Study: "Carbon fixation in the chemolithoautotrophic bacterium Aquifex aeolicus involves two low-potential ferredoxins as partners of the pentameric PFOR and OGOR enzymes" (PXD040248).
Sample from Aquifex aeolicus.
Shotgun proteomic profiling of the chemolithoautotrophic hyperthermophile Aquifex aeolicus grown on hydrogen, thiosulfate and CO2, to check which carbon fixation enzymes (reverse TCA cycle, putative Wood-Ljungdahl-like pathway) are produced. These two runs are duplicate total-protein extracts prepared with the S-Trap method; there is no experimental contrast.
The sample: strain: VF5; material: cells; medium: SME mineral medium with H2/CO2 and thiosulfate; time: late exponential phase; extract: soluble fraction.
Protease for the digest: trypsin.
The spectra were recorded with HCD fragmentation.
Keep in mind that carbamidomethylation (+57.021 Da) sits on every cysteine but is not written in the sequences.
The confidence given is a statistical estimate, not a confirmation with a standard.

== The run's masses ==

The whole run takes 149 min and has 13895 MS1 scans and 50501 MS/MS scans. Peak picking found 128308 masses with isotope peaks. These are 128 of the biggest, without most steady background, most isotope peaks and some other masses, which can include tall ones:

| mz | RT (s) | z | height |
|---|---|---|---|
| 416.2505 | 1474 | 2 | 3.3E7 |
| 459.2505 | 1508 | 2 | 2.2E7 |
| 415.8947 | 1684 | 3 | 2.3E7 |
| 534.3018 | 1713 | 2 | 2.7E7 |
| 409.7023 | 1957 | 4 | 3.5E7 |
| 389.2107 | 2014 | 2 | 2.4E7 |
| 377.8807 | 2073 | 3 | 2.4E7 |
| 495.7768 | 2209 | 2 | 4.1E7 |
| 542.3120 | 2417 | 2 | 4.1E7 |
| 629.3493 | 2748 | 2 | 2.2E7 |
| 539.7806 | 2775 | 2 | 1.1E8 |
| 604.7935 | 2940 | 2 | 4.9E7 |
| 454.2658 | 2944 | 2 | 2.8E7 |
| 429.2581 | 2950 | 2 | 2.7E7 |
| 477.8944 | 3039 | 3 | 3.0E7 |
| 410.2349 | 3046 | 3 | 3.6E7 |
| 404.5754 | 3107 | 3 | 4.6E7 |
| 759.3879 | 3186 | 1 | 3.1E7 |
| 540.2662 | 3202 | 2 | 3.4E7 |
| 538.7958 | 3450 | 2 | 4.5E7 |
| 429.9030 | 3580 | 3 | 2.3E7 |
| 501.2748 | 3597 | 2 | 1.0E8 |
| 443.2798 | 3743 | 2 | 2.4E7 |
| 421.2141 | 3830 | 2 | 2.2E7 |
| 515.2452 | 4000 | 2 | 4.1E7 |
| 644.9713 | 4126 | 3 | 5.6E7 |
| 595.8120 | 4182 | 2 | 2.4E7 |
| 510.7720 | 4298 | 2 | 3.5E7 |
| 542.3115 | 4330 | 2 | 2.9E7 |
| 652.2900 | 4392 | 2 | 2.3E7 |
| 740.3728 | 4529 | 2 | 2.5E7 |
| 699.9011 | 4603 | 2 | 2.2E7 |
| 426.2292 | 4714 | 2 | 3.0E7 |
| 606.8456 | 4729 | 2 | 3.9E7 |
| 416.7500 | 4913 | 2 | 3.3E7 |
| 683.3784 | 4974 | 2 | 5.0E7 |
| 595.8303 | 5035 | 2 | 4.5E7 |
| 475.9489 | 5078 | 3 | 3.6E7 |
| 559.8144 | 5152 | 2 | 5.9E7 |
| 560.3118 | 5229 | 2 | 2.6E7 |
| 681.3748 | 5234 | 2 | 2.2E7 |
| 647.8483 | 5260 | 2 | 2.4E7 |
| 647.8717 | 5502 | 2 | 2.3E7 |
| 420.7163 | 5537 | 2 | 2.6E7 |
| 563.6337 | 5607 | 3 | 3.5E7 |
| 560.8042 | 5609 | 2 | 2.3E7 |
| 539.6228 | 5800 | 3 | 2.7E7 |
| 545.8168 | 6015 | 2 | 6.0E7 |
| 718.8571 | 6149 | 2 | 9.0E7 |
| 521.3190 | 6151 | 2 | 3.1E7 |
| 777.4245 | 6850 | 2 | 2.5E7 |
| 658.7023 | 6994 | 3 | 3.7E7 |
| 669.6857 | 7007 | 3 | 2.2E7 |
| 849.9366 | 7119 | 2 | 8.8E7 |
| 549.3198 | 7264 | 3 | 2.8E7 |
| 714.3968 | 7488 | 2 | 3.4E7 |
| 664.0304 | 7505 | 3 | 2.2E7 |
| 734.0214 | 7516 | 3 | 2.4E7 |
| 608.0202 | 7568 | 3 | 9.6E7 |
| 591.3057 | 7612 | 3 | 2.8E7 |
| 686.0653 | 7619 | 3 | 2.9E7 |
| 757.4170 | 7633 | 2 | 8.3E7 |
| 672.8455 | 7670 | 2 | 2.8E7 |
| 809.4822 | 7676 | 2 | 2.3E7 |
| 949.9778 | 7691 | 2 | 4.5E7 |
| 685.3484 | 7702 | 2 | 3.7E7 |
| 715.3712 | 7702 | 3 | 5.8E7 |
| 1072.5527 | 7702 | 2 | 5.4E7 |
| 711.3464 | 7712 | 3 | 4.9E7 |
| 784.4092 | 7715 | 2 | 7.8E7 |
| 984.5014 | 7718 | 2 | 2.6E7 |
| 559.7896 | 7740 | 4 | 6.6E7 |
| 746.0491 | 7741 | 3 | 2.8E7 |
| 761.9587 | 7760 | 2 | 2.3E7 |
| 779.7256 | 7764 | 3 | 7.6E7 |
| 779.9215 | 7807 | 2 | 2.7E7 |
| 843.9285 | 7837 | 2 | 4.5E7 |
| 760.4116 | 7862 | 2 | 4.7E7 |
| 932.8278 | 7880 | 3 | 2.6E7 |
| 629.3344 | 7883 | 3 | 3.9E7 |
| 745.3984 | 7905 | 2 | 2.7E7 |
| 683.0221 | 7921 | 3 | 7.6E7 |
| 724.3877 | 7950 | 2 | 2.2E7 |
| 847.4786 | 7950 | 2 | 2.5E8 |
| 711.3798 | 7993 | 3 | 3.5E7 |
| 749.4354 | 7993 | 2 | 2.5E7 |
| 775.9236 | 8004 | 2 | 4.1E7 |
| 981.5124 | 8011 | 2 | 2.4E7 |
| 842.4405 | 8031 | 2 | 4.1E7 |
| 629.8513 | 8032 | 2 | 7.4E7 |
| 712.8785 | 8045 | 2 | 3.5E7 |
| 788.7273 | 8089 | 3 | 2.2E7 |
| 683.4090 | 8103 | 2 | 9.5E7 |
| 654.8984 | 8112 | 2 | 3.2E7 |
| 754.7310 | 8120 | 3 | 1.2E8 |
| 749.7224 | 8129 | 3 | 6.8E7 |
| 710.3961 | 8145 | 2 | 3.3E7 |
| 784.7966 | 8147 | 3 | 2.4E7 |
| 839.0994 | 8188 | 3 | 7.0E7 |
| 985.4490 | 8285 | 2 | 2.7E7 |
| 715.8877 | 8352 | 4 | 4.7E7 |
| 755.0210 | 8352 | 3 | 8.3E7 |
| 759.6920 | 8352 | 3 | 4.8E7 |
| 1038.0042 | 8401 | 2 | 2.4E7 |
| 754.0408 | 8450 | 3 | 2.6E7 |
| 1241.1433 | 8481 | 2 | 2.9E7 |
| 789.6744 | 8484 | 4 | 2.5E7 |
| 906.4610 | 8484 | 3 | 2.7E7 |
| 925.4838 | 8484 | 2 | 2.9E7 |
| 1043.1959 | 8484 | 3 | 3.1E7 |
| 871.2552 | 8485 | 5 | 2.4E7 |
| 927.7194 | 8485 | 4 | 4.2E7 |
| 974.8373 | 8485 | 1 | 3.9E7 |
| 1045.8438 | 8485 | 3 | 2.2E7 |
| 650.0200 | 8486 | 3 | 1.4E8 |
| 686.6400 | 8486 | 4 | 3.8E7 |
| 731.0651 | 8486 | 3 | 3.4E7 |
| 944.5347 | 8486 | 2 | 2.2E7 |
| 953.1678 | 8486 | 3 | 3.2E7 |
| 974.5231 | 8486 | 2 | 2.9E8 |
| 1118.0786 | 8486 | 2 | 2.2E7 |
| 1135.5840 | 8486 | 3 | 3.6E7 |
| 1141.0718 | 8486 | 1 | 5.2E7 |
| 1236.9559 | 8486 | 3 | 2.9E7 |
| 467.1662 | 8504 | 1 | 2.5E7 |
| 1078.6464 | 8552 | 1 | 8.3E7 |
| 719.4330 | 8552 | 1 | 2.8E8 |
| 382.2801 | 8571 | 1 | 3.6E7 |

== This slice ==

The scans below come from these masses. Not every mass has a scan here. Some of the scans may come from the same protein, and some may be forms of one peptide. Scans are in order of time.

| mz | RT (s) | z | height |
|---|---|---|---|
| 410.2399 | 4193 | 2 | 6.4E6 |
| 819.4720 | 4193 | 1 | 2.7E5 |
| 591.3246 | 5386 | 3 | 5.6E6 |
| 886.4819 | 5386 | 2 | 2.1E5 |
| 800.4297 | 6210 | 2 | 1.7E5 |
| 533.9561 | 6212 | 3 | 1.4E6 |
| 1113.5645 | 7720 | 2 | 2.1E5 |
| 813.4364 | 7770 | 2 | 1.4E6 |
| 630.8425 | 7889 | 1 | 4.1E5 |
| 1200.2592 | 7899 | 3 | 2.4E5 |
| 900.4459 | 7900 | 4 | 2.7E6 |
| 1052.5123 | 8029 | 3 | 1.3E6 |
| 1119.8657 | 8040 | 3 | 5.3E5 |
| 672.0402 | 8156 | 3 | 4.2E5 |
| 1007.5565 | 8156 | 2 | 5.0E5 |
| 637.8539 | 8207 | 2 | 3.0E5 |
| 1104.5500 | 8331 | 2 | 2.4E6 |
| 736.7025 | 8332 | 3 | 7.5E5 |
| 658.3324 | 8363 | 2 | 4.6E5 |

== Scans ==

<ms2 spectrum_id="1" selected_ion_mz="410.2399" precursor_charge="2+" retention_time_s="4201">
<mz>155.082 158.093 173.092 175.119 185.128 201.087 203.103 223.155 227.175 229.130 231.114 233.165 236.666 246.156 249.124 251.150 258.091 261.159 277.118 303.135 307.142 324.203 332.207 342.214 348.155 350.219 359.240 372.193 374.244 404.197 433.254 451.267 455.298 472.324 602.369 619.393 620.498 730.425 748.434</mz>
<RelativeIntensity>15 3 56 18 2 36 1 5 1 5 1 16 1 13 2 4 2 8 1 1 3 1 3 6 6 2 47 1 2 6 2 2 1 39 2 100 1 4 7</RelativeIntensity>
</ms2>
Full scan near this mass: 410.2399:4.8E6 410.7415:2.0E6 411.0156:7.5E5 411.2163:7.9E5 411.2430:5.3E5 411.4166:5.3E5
Interpretation: AEFILAR
Match probability: 99%
Peak annotations: 158.093 -> y1-NH3; 173.092 -> a2; 175.119 -> y1; 185.128 -> int. LA; 201.087 -> b2; 227.175 -> int. IL; 229.130 -> y2-NH3; 233.165 -> int. FI-CO; 236.666 -> y4(2+); 246.156 -> y2; 249.124 -> int. EF-CO; 261.159 -> int. FI; 277.118 -> int. EF; 342.214 -> y3-NH3; 348.155 -> b3; 359.240 -> y3; 374.244 -> int. FIL; 455.298 -> y4-NH3; 472.324 -> y4; 602.369 -> y5-NH3; 619.393 -> y5; 730.425 -> y6-H2O; 748.434 -> y6

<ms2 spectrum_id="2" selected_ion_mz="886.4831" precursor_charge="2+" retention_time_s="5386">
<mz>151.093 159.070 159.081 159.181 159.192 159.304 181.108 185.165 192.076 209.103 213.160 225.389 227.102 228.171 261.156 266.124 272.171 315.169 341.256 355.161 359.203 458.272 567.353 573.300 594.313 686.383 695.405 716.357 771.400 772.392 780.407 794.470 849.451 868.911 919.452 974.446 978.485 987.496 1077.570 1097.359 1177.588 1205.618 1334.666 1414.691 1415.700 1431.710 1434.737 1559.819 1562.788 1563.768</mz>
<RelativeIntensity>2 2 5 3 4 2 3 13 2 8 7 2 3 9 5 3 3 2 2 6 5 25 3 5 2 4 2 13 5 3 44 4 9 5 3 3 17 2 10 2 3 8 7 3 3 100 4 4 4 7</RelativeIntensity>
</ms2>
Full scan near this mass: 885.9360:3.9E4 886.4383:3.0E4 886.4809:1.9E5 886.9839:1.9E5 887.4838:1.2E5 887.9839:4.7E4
Interpretation: LVKPEQVEYIDVSPR
Match probability: 99%
Peak annotations: 185.165 -> a2; 213.160 -> b2; 227.102 -> int. PE; 228.171 -> int. VK; 272.171 -> y2; 341.256 -> b3; 355.161 -> int. PEQ; 359.203 -> y3; 458.272 -> y4; 567.353 -> b5; 573.300 -> y5; 594.313 -> y10-H2O(2+); 686.383 -> y6; 695.405 -> b6; 716.357 -> y12(2+); 771.400 -> y13-H2O(2+); 780.407 -> y13(2+); 794.470 -> b7; 849.451 -> y7; 978.485 -> y8; 1077.570 -> y9; 1205.618 -> y10; 1334.666 -> y11; 1414.691 -> y12-NH3; 1415.700 -> y12-NH3 isotope; 1431.710 -> y12; 1559.819 -> y13

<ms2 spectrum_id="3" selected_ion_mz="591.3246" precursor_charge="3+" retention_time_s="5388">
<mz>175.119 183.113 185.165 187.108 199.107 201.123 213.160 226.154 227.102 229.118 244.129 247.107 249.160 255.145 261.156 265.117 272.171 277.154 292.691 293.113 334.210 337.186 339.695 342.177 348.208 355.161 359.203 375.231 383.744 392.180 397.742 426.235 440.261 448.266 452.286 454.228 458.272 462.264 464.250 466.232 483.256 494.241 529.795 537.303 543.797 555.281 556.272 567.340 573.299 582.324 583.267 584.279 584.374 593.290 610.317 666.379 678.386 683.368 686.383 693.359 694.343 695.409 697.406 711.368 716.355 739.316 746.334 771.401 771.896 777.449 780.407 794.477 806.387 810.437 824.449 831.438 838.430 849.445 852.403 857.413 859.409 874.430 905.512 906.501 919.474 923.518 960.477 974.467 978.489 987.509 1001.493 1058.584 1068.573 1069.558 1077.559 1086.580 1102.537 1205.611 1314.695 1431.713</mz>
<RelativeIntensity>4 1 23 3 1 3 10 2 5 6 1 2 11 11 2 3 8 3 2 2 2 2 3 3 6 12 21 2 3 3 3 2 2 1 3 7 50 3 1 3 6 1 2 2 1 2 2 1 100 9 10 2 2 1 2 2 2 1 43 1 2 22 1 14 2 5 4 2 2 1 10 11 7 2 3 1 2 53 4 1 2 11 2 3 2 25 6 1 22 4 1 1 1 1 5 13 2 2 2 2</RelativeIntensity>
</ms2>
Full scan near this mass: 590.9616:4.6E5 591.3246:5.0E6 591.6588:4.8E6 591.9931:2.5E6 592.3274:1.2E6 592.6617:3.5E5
Same neutral mass as scan 2, at another charge and at about the same time. The peaks in common include scan 2's y6, y7, y8, y9, y10, y12, y12(2+) and y13(2+).
Interpretation: LVKPEQVEYIDVSPR
Match probability: 99%
Peak annotations: 175.119 -> y1; 185.165 -> a2; 187.108 -> int. VS; 199.107 -> int. PE-CO; 201.123 -> int. VE-CO; 213.160 -> b2; 226.154 -> int. KP; 227.102 -> int. PE; 229.118 -> int. VE; 249.160 -> int. YI-CO; 255.145 -> y2-NH3; 265.117 -> int. EY-CO; 272.171 -> y2; 277.154 -> int. YI; 293.113 -> int. EY; 339.695 -> b6-NH3(2+); 342.177 -> y3-NH3; 348.208 -> b6(2+); 355.161 -> int. PEQ; 359.203 -> y3; 392.180 -> int. VEY; 397.742 -> b7(2+); 440.261 -> y4-H2O; 454.228 -> int. PEQV; 458.272 -> y4; 462.264 -> b8(2+); 483.256 -> int. KPEQ; 543.797 -> b9(2+); 556.272 -> y5-NH3; 573.299 -> y5; 678.386 -> b6-NH3; 686.383 -> y6; 695.409 -> b6; 716.355 -> y12(2+); 746.334 -> int. PEQVEY; 771.401 -> y13-H2O(2+); 771.896 -> y13-NH3(2+); 777.449 -> b7-NH3; 780.407 -> y13(2+); 794.477 -> b7; 831.438 -> y7-H2O; 849.445 -> y7; 905.512 -> b8-H2O; 923.518 -> b8; 960.477 -> y8-H2O; 978.489 -> y8; 1058.584 -> a9; 1068.573 -> b9-H2O; 1069.558 -> b9-NH3; 1077.559 -> y9; 1086.580 -> b9; 1205.611 -> y10; 1314.695 -> b11; 1431.713 -> y12

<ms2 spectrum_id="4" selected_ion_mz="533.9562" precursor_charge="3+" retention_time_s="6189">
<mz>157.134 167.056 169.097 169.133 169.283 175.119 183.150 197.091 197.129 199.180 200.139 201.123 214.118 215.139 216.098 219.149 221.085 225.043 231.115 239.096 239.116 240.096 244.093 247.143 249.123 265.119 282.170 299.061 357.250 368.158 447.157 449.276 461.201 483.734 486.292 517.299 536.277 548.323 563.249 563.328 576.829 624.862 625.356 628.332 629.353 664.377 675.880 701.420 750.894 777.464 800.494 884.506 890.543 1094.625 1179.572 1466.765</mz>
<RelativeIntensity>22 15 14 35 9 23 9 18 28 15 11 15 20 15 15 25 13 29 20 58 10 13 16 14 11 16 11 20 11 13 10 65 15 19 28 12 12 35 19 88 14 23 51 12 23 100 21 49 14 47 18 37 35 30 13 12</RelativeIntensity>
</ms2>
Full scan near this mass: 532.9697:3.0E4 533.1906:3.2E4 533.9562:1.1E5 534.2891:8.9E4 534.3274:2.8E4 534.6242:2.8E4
Interpretation: VNEYGFLITPYRK
Match probability: 99%
Peak annotations: 197.091 -> b2-NH3; 214.118 -> b2; 282.170 -> y4(2+); 368.158 -> int. YGF; 563.249 -> b5; 563.328 -> y4; 629.353 -> y10(2+); 664.377 -> y5; 750.894 -> y12(2+); 777.464 -> y6; 890.543 -> y7; 1094.625 -> y9

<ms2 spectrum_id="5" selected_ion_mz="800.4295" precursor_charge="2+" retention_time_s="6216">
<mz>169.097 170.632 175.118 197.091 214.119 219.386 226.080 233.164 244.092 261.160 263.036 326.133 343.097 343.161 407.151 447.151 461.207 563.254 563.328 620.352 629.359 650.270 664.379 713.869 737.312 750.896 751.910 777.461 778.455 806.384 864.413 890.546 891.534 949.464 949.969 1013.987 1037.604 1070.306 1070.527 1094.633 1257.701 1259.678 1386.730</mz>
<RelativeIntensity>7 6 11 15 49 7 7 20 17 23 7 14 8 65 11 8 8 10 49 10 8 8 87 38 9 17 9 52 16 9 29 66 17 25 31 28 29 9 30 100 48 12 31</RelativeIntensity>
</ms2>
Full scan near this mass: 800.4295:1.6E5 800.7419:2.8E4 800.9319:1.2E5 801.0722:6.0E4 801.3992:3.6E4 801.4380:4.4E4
The same neutral mass as scan 4, in a different charge state and at about the same time. Shared peaks include scan 4's b2, y4, y5, y6, y7, y9, y10(2+) and y12(2+).
Interpretation: VNEYGFLITPYRK
Match probability: 99%
Peak annotations: 197.091 -> b2-NH3; 214.119 -> b2; 226.080 -> int. NE-H2O; 233.164 -> int. FL-CO; 244.092 -> int. NE; 261.160 -> int. FL; 326.133 -> b3-NH3; 343.161 -> b3; 563.328 -> y4; 620.352 -> y10-H2O(2+); 629.359 -> y10(2+); 664.379 -> y5; 750.896 -> y12(2+); 777.461 -> y6; 890.546 -> y7; 1037.604 -> y8; 1094.633 -> y9; 1257.701 -> y10; 1386.730 -> y11

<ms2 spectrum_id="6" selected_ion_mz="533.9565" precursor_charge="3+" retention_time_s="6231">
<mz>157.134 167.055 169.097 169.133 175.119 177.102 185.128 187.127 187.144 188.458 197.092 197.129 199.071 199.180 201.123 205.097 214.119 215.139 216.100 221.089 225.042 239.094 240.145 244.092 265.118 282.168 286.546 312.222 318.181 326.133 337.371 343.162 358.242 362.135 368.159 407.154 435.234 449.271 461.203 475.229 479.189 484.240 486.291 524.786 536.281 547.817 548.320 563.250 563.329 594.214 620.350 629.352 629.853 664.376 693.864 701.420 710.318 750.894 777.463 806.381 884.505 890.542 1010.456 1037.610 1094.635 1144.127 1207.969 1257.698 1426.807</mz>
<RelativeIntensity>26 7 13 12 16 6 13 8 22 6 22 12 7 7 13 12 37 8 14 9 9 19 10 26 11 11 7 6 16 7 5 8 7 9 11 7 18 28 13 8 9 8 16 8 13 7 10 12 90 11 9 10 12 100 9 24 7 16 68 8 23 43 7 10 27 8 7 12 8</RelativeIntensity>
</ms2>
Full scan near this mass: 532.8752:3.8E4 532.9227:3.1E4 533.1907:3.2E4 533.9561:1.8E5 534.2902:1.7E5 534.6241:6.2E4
Same precursor as scan 4. Recurring here: scan 4's y4, y4(2+), y5, y6, y7, y9, y10(2+) and y12(2+).
Interpretation: VNEYGFLITPYRK
Match probability: 99%
Peak annotations: 177.102 -> int. GF-CO; 187.144 -> int. IT-CO; 197.092 -> b2-NH3; 197.129 -> int. IT-H2O; 205.097 -> int. GF; 214.119 -> b2; 215.139 -> int. IT; 244.092 -> int. NE; 282.168 -> y4(2+); 318.181 -> int. GFL; 326.133 -> b3-NH3; 343.162 -> b3; 368.159 -> int. YGF; 407.154 -> int. NEY; 547.817 -> y9(2+); 548.320 -> y9(2+) isotope; 563.250 -> b5; 563.329 -> y4; 620.350 -> y10-H2O(2+); 629.352 -> y10(2+); 629.853 -> y10(2+) isotope; 664.376 -> y5; 710.318 -> b6; 750.894 -> y12(2+); 777.463 -> y6; 890.542 -> y7; 1037.610 -> y8; 1094.635 -> y9; 1257.698 -> y10

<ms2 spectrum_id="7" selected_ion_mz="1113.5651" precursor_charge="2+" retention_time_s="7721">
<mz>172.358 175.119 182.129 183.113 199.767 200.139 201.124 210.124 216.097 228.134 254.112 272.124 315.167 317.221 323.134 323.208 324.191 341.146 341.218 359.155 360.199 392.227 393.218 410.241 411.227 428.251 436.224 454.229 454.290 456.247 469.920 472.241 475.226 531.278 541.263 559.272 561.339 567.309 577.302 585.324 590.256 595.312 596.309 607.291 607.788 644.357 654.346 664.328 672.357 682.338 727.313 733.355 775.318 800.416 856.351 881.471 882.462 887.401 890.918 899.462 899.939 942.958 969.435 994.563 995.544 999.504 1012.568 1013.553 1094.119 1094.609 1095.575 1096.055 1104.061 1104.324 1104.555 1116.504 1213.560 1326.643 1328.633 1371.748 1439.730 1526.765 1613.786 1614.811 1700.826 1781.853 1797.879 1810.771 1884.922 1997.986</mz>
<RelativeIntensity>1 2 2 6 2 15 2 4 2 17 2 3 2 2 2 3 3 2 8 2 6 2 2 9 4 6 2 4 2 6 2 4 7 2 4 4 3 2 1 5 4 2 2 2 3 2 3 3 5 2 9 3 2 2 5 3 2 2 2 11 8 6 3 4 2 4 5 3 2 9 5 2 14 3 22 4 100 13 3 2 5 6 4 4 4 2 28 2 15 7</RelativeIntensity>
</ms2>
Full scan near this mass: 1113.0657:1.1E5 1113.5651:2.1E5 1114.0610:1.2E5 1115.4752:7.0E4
Interpretation: QVISPSSSLIPFLEHDDANR at M+1
Match probability: 99%
Peak annotations: 175.119 -> y1; 183.113 -> int. IS-H2O; 200.139 -> a2; 201.124 -> int. IS; 210.124 -> b2-H2O; 228.134 -> b2; 254.112 -> int. SPS-H2O; 272.124 -> int. SPS; 323.208 -> b3-H2O; 324.191 -> b3-NH3; 341.218 -> b3; 359.155 -> int. SPSS; 360.199 -> y3; 410.241 -> b4-H2O; 411.227 -> b4-NH3; 428.251 -> b4; 472.241 -> int. PSSSL; 475.226 -> y4; 585.324 -> int. PSSSLI; 590.256 -> y5; 595.312 -> b6-NH3; 682.338 -> b7-NH3; 727.313 -> y6; 856.351 -> y7; 881.471 -> b9-H2O; 882.462 -> b9-NH3; 942.958 -> y17(2+); 969.435 -> y8; 994.563 -> b10-H2O; 995.544 -> b10-NH3; 999.504 -> y18(2+); 1012.568 -> b10; 1104.061 -> p-H2O(2+); 1104.555 -> p-NH3(2+); 1116.504 -> y9; 1213.560 -> y10; 1326.643 -> y11; 1439.730 -> y12; 1526.765 -> y13; 1613.786 -> y14; 1700.826 -> y15; 1797.879 -> y16; 1884.922 -> y17; 1997.986 -> y18

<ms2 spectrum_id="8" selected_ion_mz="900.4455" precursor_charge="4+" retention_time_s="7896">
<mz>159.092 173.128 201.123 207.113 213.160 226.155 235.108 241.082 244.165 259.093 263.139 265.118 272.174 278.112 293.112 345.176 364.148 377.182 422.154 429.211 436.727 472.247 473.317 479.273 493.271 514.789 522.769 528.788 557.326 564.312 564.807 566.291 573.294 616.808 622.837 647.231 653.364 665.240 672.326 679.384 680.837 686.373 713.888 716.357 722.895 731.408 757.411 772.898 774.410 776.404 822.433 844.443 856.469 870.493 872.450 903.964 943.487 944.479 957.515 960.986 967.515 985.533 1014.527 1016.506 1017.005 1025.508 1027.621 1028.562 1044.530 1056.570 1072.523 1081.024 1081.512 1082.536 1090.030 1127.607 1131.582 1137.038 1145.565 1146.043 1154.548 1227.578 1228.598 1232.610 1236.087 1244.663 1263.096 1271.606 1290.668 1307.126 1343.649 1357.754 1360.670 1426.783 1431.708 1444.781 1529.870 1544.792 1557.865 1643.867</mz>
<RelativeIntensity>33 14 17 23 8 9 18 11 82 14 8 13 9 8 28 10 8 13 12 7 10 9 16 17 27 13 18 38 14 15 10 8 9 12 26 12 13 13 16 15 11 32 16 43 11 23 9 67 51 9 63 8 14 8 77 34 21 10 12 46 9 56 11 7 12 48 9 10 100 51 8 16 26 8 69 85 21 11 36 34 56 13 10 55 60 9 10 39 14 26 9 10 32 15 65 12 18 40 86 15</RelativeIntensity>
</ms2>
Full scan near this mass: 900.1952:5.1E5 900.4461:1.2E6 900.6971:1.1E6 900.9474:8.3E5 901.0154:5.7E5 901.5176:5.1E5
Interpretation: VTDKIEWLAAYEEENYVIAQSTPTDEEGRLK at M+1
Match probability: 99%
Peak annotations: 159.092 -> immonium W; 173.128 -> a2; 201.123 -> b2; 207.113 -> int. AY-CO; 213.160 -> int. VI; 235.108 -> int. AY; 241.082 -> int. EE-H2O; 259.093 -> int. EE; 263.139 -> int. YV; 265.118 -> int. YE-CO; 278.112 -> int. NY; 293.112 -> int. YE; 345.176 -> int. TDK; 364.148 -> int. AYE; 377.182 -> int. NYV; 422.154 -> int. YEE; 429.211 -> int. IEW; 436.727 -> b7(2+); 473.317 -> y4; 493.271 -> b8(2+); 522.769 -> y9(2+); 528.788 -> b9(2+); 557.326 -> b5; 564.312 -> b10(2+); 573.294 -> y10(2+); 616.808 -> y11(2+); 672.326 -> y12-NH3(2+); 680.837 -> y12(2+); 686.373 -> b6; 716.357 -> y13(2+); 731.408 -> y6; 772.898 -> y14(2+); 822.433 -> y15(2+); 872.450 -> b7; 903.964 -> y16(2+); 960.986 -> y17(2+); 967.515 -> b8-H2O; 985.533 -> b8; 1016.506 -> y18-H2O(2+); 1017.005 -> y18-H2O(2+) isotope; 1025.508 -> y18(2+); 1044.530 -> y9; 1056.570 -> b9; 1081.024 -> y19-H2O(2+); 1081.512 -> y19-NH3(2+); 1090.030 -> y19(2+); 1127.607 -> b10; 1146.043 -> y20-NH3(2+); 1154.548 -> y20(2+); 1227.578 -> y21-NH3(2+); 1232.610 -> y11; 1236.087 -> y21(2+); 1263.096 -> y22-NH3(2+); 1271.606 -> y22(2+); 1290.668 -> b11; 1307.126 -> y23(2+); 1343.649 -> y12-NH3; 1360.670 -> y12; 1431.708 -> y13; 1544.792 -> y14; 1643.867 -> y15

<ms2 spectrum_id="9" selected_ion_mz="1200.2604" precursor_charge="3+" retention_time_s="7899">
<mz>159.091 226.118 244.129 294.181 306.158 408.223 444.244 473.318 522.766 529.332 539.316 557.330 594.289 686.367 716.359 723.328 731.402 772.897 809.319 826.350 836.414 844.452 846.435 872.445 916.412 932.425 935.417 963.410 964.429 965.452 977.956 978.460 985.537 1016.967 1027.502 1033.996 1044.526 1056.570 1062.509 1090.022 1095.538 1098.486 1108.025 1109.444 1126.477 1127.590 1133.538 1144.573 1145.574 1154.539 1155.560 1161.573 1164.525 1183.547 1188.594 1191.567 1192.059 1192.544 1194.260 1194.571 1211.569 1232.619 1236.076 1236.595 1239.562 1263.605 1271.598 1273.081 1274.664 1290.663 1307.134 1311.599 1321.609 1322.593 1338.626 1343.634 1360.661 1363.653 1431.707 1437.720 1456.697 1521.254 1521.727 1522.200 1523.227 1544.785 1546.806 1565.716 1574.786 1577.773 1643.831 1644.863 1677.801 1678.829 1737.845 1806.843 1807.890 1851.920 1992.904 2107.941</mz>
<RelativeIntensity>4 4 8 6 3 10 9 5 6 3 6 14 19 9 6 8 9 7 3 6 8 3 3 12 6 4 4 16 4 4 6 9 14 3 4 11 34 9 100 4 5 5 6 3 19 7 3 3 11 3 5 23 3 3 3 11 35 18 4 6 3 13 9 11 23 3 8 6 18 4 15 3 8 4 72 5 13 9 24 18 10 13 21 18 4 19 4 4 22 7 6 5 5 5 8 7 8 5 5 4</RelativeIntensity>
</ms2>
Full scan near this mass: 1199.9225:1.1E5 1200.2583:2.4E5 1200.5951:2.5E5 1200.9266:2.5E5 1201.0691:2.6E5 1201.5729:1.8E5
Interpretation: VTDKIEWLAAYEEENYVIAQSTPTDEEGRLK at M+1
Match probability: 99%
Peak annotations: 159.091 -> immonium W; 444.244 -> b4; 473.318 -> y4; 522.766 -> y9(2+); 529.332 -> a5; 539.316 -> b5-H2O; 557.330 -> b5; 686.367 -> b6; 716.359 -> y13(2+); 731.402 -> y6; 772.897 -> y14(2+); 844.452 -> a7; 846.435 -> y7; 872.445 -> b7; 977.956 -> b16(2+); 978.460 -> b16(2+) isotope; 985.537 -> b8; 1027.502 -> b17(2+); 1044.526 -> y9; 1056.570 -> b9; 1090.022 -> y19(2+); 1127.590 -> b10; 1145.574 -> y10; 1154.539 -> y20(2+); 1194.260 -> p-NH3(3+); 1232.619 -> y11; 1236.076 -> y21(2+); 1271.598 -> y22(2+); 1290.663 -> b11; 1307.134 -> y23(2+); 1343.634 -> y12-NH3; 1360.661 -> y12; 1363.653 -> y24(2+); 1431.707 -> y13; 1456.697 -> y25(2+); 1544.785 -> y14; 1577.773 -> y27(2+); 1643.831 -> y15; 1677.801 -> b14

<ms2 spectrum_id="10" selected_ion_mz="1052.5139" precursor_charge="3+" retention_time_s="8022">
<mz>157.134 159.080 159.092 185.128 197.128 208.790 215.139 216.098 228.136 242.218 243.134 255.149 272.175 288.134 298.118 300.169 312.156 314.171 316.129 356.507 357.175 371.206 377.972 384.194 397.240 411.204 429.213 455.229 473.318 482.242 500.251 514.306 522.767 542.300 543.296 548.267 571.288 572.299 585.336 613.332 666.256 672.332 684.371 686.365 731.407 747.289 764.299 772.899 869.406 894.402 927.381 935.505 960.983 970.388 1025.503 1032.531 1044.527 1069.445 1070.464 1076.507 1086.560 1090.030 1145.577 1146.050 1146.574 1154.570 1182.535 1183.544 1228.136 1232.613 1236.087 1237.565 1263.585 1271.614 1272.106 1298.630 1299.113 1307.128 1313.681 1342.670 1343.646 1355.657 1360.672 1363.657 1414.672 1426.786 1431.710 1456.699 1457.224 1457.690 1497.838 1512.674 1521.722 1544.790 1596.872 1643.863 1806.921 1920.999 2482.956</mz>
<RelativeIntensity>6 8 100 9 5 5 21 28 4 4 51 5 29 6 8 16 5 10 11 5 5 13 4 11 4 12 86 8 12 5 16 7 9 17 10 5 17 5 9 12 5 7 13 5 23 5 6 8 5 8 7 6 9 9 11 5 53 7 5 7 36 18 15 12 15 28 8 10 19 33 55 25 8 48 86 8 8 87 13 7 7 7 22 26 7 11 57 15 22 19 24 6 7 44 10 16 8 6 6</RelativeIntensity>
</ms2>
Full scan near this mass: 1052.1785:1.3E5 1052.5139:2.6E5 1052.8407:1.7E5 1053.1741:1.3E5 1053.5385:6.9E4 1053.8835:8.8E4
Interpretation: IEWLAAYEEENYVIAQSTPTDEEGRLK at M+1
Match probability: 99%
Peak annotations: 157.134 -> int. LA-CO; 159.092 -> immonium W; 185.128 -> int. LA; 215.139 -> a2; 216.098 -> int. QS; 243.134 -> b2; 272.175 -> int. WL-CO; 288.134 -> int. EW-CO; 298.118 -> int. EW-H2O; 300.169 -> int. WL; 316.129 -> int. EW; 371.206 -> int. WLA; 411.204 -> b3-H2O; 429.213 -> b3; 473.318 -> y4; 500.251 -> int. EWLA; 514.306 -> a4; 522.767 -> y9(2+); 542.300 -> b4; 585.336 -> y5-NH3; 613.332 -> b5; 672.332 -> y12-NH3(2+); 684.371 -> b6; 731.407 -> y6; 772.899 -> y14(2+); 960.983 -> y17(2+); 1025.503 -> y18(2+); 1044.527 -> y9; 1090.030 -> y19(2+); 1145.577 -> y10; 1146.050 -> y20-NH3(2+); 1146.574 -> y10 isotope; 1154.570 -> y20(2+); 1232.613 -> y11; 1236.087 -> y21(2+); 1271.614 -> y22(2+); 1272.106 -> y22(2+) isotope; 1298.630 -> y23-NH3(2+); 1307.128 -> y23(2+); 1342.670 -> y12-H2O; 1343.646 -> y12-NH3; 1360.672 -> y12; 1363.657 -> y24(2+); 1414.672 -> y13-NH3; 1431.710 -> y13; 1456.699 -> y25(2+); 1544.790 -> y14; 1643.863 -> y15; 1806.921 -> y16; 1920.999 -> y17

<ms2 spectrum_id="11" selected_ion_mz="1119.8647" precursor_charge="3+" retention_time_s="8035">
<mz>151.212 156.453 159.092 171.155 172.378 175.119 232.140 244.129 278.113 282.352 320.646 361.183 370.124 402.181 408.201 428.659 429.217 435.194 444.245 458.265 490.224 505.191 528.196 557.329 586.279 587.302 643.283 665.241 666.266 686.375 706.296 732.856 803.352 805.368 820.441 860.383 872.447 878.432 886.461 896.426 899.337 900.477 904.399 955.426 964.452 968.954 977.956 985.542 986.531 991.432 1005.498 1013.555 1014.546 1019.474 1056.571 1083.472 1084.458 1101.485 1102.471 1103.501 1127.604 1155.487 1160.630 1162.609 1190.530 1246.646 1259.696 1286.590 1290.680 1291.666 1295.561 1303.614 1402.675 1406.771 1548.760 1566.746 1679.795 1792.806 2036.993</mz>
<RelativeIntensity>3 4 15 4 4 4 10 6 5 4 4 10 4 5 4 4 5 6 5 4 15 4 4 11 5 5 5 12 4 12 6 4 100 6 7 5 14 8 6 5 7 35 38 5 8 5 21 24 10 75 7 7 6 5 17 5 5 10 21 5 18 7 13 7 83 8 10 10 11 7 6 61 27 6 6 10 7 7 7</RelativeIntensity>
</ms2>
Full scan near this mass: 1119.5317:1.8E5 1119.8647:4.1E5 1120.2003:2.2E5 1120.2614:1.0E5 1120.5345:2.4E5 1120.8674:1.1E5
Interpretation: VTDKIEWLAAYEEENYVIAQSTPTDEEGR at M+1
Match probability: 99%
Peak annotations: 159.092 -> immonium W; 175.119 -> y1; 232.140 -> y2; 244.129 -> int. DK; 278.113 -> int. NY; 361.183 -> y3; 402.181 -> y7(2+); 444.245 -> b4; 490.224 -> y4; 557.329 -> b5; 686.375 -> b6; 706.296 -> y6; 803.352 -> y7; 872.447 -> b7; 896.426 -> b15(2+); 904.399 -> y8; 968.954 -> b16-H2O(2+); 977.956 -> b16(2+); 985.542 -> b8; 991.432 -> y9; 1056.571 -> b9; 1101.485 -> y10-H2O; 1102.471 -> y10-NH3; 1127.604 -> b10; 1190.530 -> y11; 1286.590 -> y12-NH3; 1290.680 -> b11; 1303.614 -> y12; 1402.675 -> y13; 1548.760 -> b13; 1679.795 -> y15

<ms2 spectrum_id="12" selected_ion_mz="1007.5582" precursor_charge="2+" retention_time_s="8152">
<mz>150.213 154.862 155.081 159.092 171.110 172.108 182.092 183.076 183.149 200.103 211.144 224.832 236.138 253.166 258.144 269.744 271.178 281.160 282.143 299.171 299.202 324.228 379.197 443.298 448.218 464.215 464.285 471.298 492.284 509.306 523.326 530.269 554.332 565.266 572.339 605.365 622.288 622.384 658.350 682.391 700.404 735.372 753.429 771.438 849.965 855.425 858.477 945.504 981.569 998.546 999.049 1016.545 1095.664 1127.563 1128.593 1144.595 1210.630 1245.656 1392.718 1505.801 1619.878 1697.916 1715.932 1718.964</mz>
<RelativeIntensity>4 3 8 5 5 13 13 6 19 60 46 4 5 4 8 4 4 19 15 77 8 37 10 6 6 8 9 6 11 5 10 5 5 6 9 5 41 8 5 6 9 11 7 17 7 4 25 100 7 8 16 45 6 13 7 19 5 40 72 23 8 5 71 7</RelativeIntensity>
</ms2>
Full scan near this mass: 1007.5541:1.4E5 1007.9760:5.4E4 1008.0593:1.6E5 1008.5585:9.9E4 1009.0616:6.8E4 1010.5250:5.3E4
Interpretation: QAVPLIFTQAPLIGTGMEK
Match probability: 99%
Peak annotations: 172.108 -> a2; 182.092 -> b2-H2O; 183.076 -> b2-NH3; 183.149 -> int. PL-CO; 200.103 -> b2; 211.144 -> int. PL; 258.144 -> y2-H2O; 271.178 -> a3; 281.160 -> b3-H2O; 282.143 -> b3-NH3; 299.171 -> b3; 324.228 -> int. PLI; 379.197 -> b4-NH3; 448.218 -> int. FTQA; 464.215 -> y4; 471.298 -> int. PLIF; 492.284 -> b5-NH3; 509.306 -> b5; 565.266 -> y5; 605.365 -> b6-NH3; 622.288 -> y6; 622.384 -> b6; 700.404 -> int. PLIFTQ; 735.372 -> y7; 849.965 -> y16-NH3(2+); 858.477 -> y16(2+); 945.504 -> y9; 998.546 -> p-H2O(2+); 999.049 -> p-NH3(2+); 1016.545 -> y10; 1127.563 -> y11-NH3; 1144.595 -> y11; 1245.656 -> y12; 1392.718 -> y13; 1505.801 -> y14; 1697.916 -> y16-H2O; 1715.932 -> y16

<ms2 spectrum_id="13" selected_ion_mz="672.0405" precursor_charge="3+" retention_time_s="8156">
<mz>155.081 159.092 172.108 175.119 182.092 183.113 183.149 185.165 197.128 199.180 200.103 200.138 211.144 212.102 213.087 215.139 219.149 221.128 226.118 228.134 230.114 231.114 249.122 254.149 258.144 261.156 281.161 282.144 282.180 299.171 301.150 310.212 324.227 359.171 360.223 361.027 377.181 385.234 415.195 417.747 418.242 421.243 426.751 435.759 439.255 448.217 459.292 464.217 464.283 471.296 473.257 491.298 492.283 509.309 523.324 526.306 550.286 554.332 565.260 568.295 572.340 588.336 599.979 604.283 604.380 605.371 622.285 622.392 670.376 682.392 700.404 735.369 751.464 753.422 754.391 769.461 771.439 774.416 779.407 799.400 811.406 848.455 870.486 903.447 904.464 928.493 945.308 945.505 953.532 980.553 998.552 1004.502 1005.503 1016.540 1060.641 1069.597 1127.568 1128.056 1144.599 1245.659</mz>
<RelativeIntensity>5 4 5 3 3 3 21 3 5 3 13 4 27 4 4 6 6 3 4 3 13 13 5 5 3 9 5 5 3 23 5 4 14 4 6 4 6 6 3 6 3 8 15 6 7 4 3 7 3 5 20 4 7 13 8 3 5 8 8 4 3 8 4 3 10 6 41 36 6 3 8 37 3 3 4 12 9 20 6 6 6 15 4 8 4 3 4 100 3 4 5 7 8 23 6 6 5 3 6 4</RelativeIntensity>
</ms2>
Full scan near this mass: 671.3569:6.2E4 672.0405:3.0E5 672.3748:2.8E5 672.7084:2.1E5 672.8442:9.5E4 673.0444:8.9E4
Same neutral mass as scan 12, at another charge and at about the same time. Shared peaks include that scan's y4, y5, y6, y7, y9, y10, y11 and y12.
Interpretation: QAVPLIFTQAPLIGTGMEK
Match probability: 99%
Peak annotations: 172.108 -> a2; 182.092 -> b2-H2O; 183.149 -> int. PL-CO; 197.128 -> int. VP; 200.103 -> b2; 211.144 -> int. PL; 212.102 -> int. TQ-H2O; 221.128 -> int. FT-CO; 230.114 -> int. TQ; 231.114 -> int. FT-H2O; 249.122 -> int. FT; 258.144 -> y2-H2O; 281.161 -> b3-H2O; 282.144 -> b3-NH3; 282.180 -> int. APL; 299.171 -> b3; 301.150 -> int. TQA; 310.212 -> int. VPL; 324.227 -> int. PLI; 359.171 -> int. FTQ-H2O; 377.181 -> int. FTQ; 448.217 -> int. FTQA; 464.217 -> y4; 471.296 -> int. PLIF; 473.257 -> y9(2+); 491.298 -> b5-H2O; 492.283 -> b5-NH3; 509.309 -> b5; 565.260 -> y5; 572.340 -> int. PLIFT; 604.283 -> y6-H2O; 604.380 -> b6-H2O; 605.371 -> b6-NH3; 622.285 -> y6; 622.392 -> b6; 700.404 -> int. PLIFTQ; 735.369 -> y7; 769.461 -> b7; 848.455 -> y8; 945.505 -> y9; 980.553 -> b9-H2O; 1016.540 -> y10; 1069.597 -> b10; 1127.568 -> y11-NH3; 1144.599 -> y11; 1245.659 -> y12

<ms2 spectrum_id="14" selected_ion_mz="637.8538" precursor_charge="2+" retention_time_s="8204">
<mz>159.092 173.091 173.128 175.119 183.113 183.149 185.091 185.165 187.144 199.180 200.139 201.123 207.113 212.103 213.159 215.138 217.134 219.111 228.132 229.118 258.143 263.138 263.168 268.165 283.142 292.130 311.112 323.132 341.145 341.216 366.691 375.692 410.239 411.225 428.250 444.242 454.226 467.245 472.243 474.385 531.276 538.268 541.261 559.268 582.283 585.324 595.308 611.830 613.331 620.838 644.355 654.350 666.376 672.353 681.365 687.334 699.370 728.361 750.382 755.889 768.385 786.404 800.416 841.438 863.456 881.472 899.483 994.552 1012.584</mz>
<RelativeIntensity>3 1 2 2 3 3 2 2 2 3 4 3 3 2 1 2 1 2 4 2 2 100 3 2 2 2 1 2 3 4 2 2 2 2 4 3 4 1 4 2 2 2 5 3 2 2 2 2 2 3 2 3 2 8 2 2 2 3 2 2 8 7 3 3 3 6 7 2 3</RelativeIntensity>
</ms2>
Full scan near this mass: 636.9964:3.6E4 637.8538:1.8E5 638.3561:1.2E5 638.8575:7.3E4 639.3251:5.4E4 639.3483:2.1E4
Interpretation: QVISPSSSLIPF
Match probability: 99%
Peak annotations: 173.128 -> int. IS-CO; 183.113 -> int. IS-H2O; 185.091 -> int. SP; 185.165 -> int. VI-CO; 200.139 -> a2; 201.123 -> int. IS; 213.159 -> int. VI; 228.132 -> b2; 263.138 -> y2; 341.216 -> b3; 410.239 -> b4-H2O; 411.225 -> b4-NH3; 428.250 -> b4; 472.243 -> int. PSSSL; 585.324 -> int. PSSSLI; 595.308 -> b6-NH3; 681.365 -> b7-H2O; 699.370 -> b7; 768.385 -> b8-H2O; 786.404 -> b8; 881.472 -> b9-H2O; 899.483 -> b9; 994.552 -> b10-H2O; 1012.584 -> b10

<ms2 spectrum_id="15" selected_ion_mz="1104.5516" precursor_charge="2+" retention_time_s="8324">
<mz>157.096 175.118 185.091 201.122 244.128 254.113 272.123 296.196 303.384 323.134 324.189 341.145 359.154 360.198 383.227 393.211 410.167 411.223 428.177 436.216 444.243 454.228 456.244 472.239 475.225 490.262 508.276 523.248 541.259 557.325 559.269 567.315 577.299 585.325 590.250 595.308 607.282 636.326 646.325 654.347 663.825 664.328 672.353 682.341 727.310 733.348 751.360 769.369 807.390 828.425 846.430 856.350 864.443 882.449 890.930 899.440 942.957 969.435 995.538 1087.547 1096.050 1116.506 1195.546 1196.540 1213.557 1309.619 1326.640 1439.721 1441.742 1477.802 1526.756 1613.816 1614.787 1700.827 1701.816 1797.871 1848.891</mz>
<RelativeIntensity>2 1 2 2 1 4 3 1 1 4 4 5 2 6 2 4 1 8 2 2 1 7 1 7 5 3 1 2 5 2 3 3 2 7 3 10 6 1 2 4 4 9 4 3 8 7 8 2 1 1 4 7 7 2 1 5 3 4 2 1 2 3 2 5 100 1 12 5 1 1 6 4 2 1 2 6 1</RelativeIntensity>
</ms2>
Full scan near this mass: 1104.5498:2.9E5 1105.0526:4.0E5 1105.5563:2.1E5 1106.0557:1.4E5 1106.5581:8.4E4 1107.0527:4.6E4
Interpretation: (pyro)-QVISPSSSLIPFLEHDDANR
Match probability: 99%
Peak annotations: 157.096 -> int. SP-CO; 175.118 -> y1; 185.091 -> int. SP; 201.122 -> int. IS; 254.113 -> int. SPS-H2O; 272.123 -> int. SPS; 296.196 -> a3; 324.189 -> b3; 359.154 -> int. SPSS; 360.198 -> y3; 383.227 -> a4; 393.211 -> b4-H2O; 411.223 -> b4; 472.239 -> int. PSSSL; 475.225 -> y4; 490.262 -> b5-H2O; 508.276 -> b5; 567.315 -> a6; 577.299 -> b6-H2O; 585.325 -> int. PSSSLI; 590.250 -> y5; 595.308 -> b6; 607.282 -> y10(2+); 654.347 -> a7; 663.825 -> y11(2+); 664.328 -> b7-H2O; 682.341 -> b7; 727.310 -> y6; 751.360 -> b8-H2O; 769.369 -> b8; 807.390 -> y14(2+); 856.350 -> y7; 864.443 -> b9-H2O; 882.449 -> b9; 890.930 -> y16-NH3(2+); 899.440 -> y16(2+); 942.957 -> y17(2+); 969.435 -> y8; 995.538 -> b10; 1116.506 -> y9; 1195.546 -> y10-H2O; 1196.540 -> y10-NH3; 1213.557 -> y10; 1309.619 -> y11-NH3; 1326.640 -> y11; 1439.721 -> y12; 1526.756 -> y13; 1700.827 -> y15; 1701.816 -> y15 isotope; 1797.871 -> y16; 1848.891 -> b17

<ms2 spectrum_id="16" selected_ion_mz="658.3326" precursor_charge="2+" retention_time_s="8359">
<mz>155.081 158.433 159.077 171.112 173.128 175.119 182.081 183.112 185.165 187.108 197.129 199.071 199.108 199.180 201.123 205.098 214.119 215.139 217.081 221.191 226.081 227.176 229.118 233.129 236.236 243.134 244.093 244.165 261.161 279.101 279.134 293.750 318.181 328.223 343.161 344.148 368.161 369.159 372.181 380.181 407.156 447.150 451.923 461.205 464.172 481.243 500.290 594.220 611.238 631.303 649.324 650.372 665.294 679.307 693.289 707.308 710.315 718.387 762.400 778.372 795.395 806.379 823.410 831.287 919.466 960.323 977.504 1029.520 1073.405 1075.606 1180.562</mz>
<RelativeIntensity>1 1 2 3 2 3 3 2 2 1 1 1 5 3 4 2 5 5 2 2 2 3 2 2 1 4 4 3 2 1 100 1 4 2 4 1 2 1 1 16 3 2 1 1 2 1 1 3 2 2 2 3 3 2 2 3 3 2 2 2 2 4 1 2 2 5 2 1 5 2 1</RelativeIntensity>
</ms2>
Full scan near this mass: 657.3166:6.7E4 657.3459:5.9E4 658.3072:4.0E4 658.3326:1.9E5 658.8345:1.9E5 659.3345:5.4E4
Compared with scan 5, this peptide measures about 284.19 Da lighter. The peaks in common include scan 5's b2 and b3. Moved by the same mass: that scan's y4 to 279.134 (y2 here), y5 to 380.181 (y3 here).
Interpretation: VNEYGFLITPY
Match probability: 99%
Peak annotations: 171.112 -> int. TP-CO; 182.081 -> y1; 197.129 -> int. IT-H2O; 199.108 -> int. TP; 199.180 -> int. LI-CO; 205.098 -> int. GF; 214.119 -> b2; 215.139 -> int. IT; 226.081 -> int. NE-H2O; 227.176 -> int. LI; 244.093 -> int. NE; 261.161 -> int. FL; 279.134 -> y2; 318.181 -> int. GFL; 328.223 -> int. LIT; 343.161 -> b3; 368.161 -> int. YGF; 380.181 -> y3; 407.156 -> int. NEY; 481.243 -> int. YGFL; 649.324 -> p-H2O(2+); 693.289 -> b6-NH3; 710.315 -> b6; 806.379 -> b7-NH3

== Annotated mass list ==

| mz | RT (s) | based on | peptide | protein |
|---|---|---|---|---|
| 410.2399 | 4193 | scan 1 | AEFILAR | rpoB |
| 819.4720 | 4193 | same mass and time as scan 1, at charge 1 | AEFILAR | rpoB |
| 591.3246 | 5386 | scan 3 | LVKPEQVEYIDVSPR | rpoB |
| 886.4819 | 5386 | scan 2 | LVKPEQVEYIDVSPR | rpoB |
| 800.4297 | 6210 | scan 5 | VNEYGFLITPYRK | rpoB |
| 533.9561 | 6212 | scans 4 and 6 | VNEYGFLITPYRK | rpoB |
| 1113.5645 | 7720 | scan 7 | QVISPSSSLIPFLEHDDANR at M+1 | rpoB |
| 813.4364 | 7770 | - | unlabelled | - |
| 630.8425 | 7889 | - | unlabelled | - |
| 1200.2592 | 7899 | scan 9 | VTDKIEWLAAYEEENYVIAQSTPTDEEGRLK at M+1 | rpoB |
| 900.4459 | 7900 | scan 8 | VTDKIEWLAAYEEENYVIAQSTPTDEEGRLK at M+1 | rpoB |
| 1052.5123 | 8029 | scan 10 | IEWLAAYEEENYVIAQSTPTDEEGRLK at M+1 | rpoB |
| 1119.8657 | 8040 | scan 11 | VTDKIEWLAAYEEENYVIAQSTPTDEEGR at M+1 | rpoB |
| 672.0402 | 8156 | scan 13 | QAVPLIFTQAPLIGTGMEK | rpoB |
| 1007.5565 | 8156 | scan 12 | QAVPLIFTQAPLIGTGMEK | rpoB |
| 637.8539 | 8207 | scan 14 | QVISPSSSLIPF | rpoB |
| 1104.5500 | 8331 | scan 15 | (pyro)-QVISPSSSLIPFLEHDDANR | rpoB |
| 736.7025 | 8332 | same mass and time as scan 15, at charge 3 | (pyro)-QVISPSSSLIPFLEHDDANR | rpoB |
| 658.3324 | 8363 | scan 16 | VNEYGFLITPY | rpoB |

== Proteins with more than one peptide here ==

- Scans 1, 2, 3, 4, 5, 6, 7, 8, 9, 10, 11, 12, 13, 14, 15 and 16: 10 peptides of DNA-directed RNA polymerase subunit beta (rpoB, O67762). These scans cover residues 663-675, 681-718, 725-759 and 769-787 of its 1468 residues.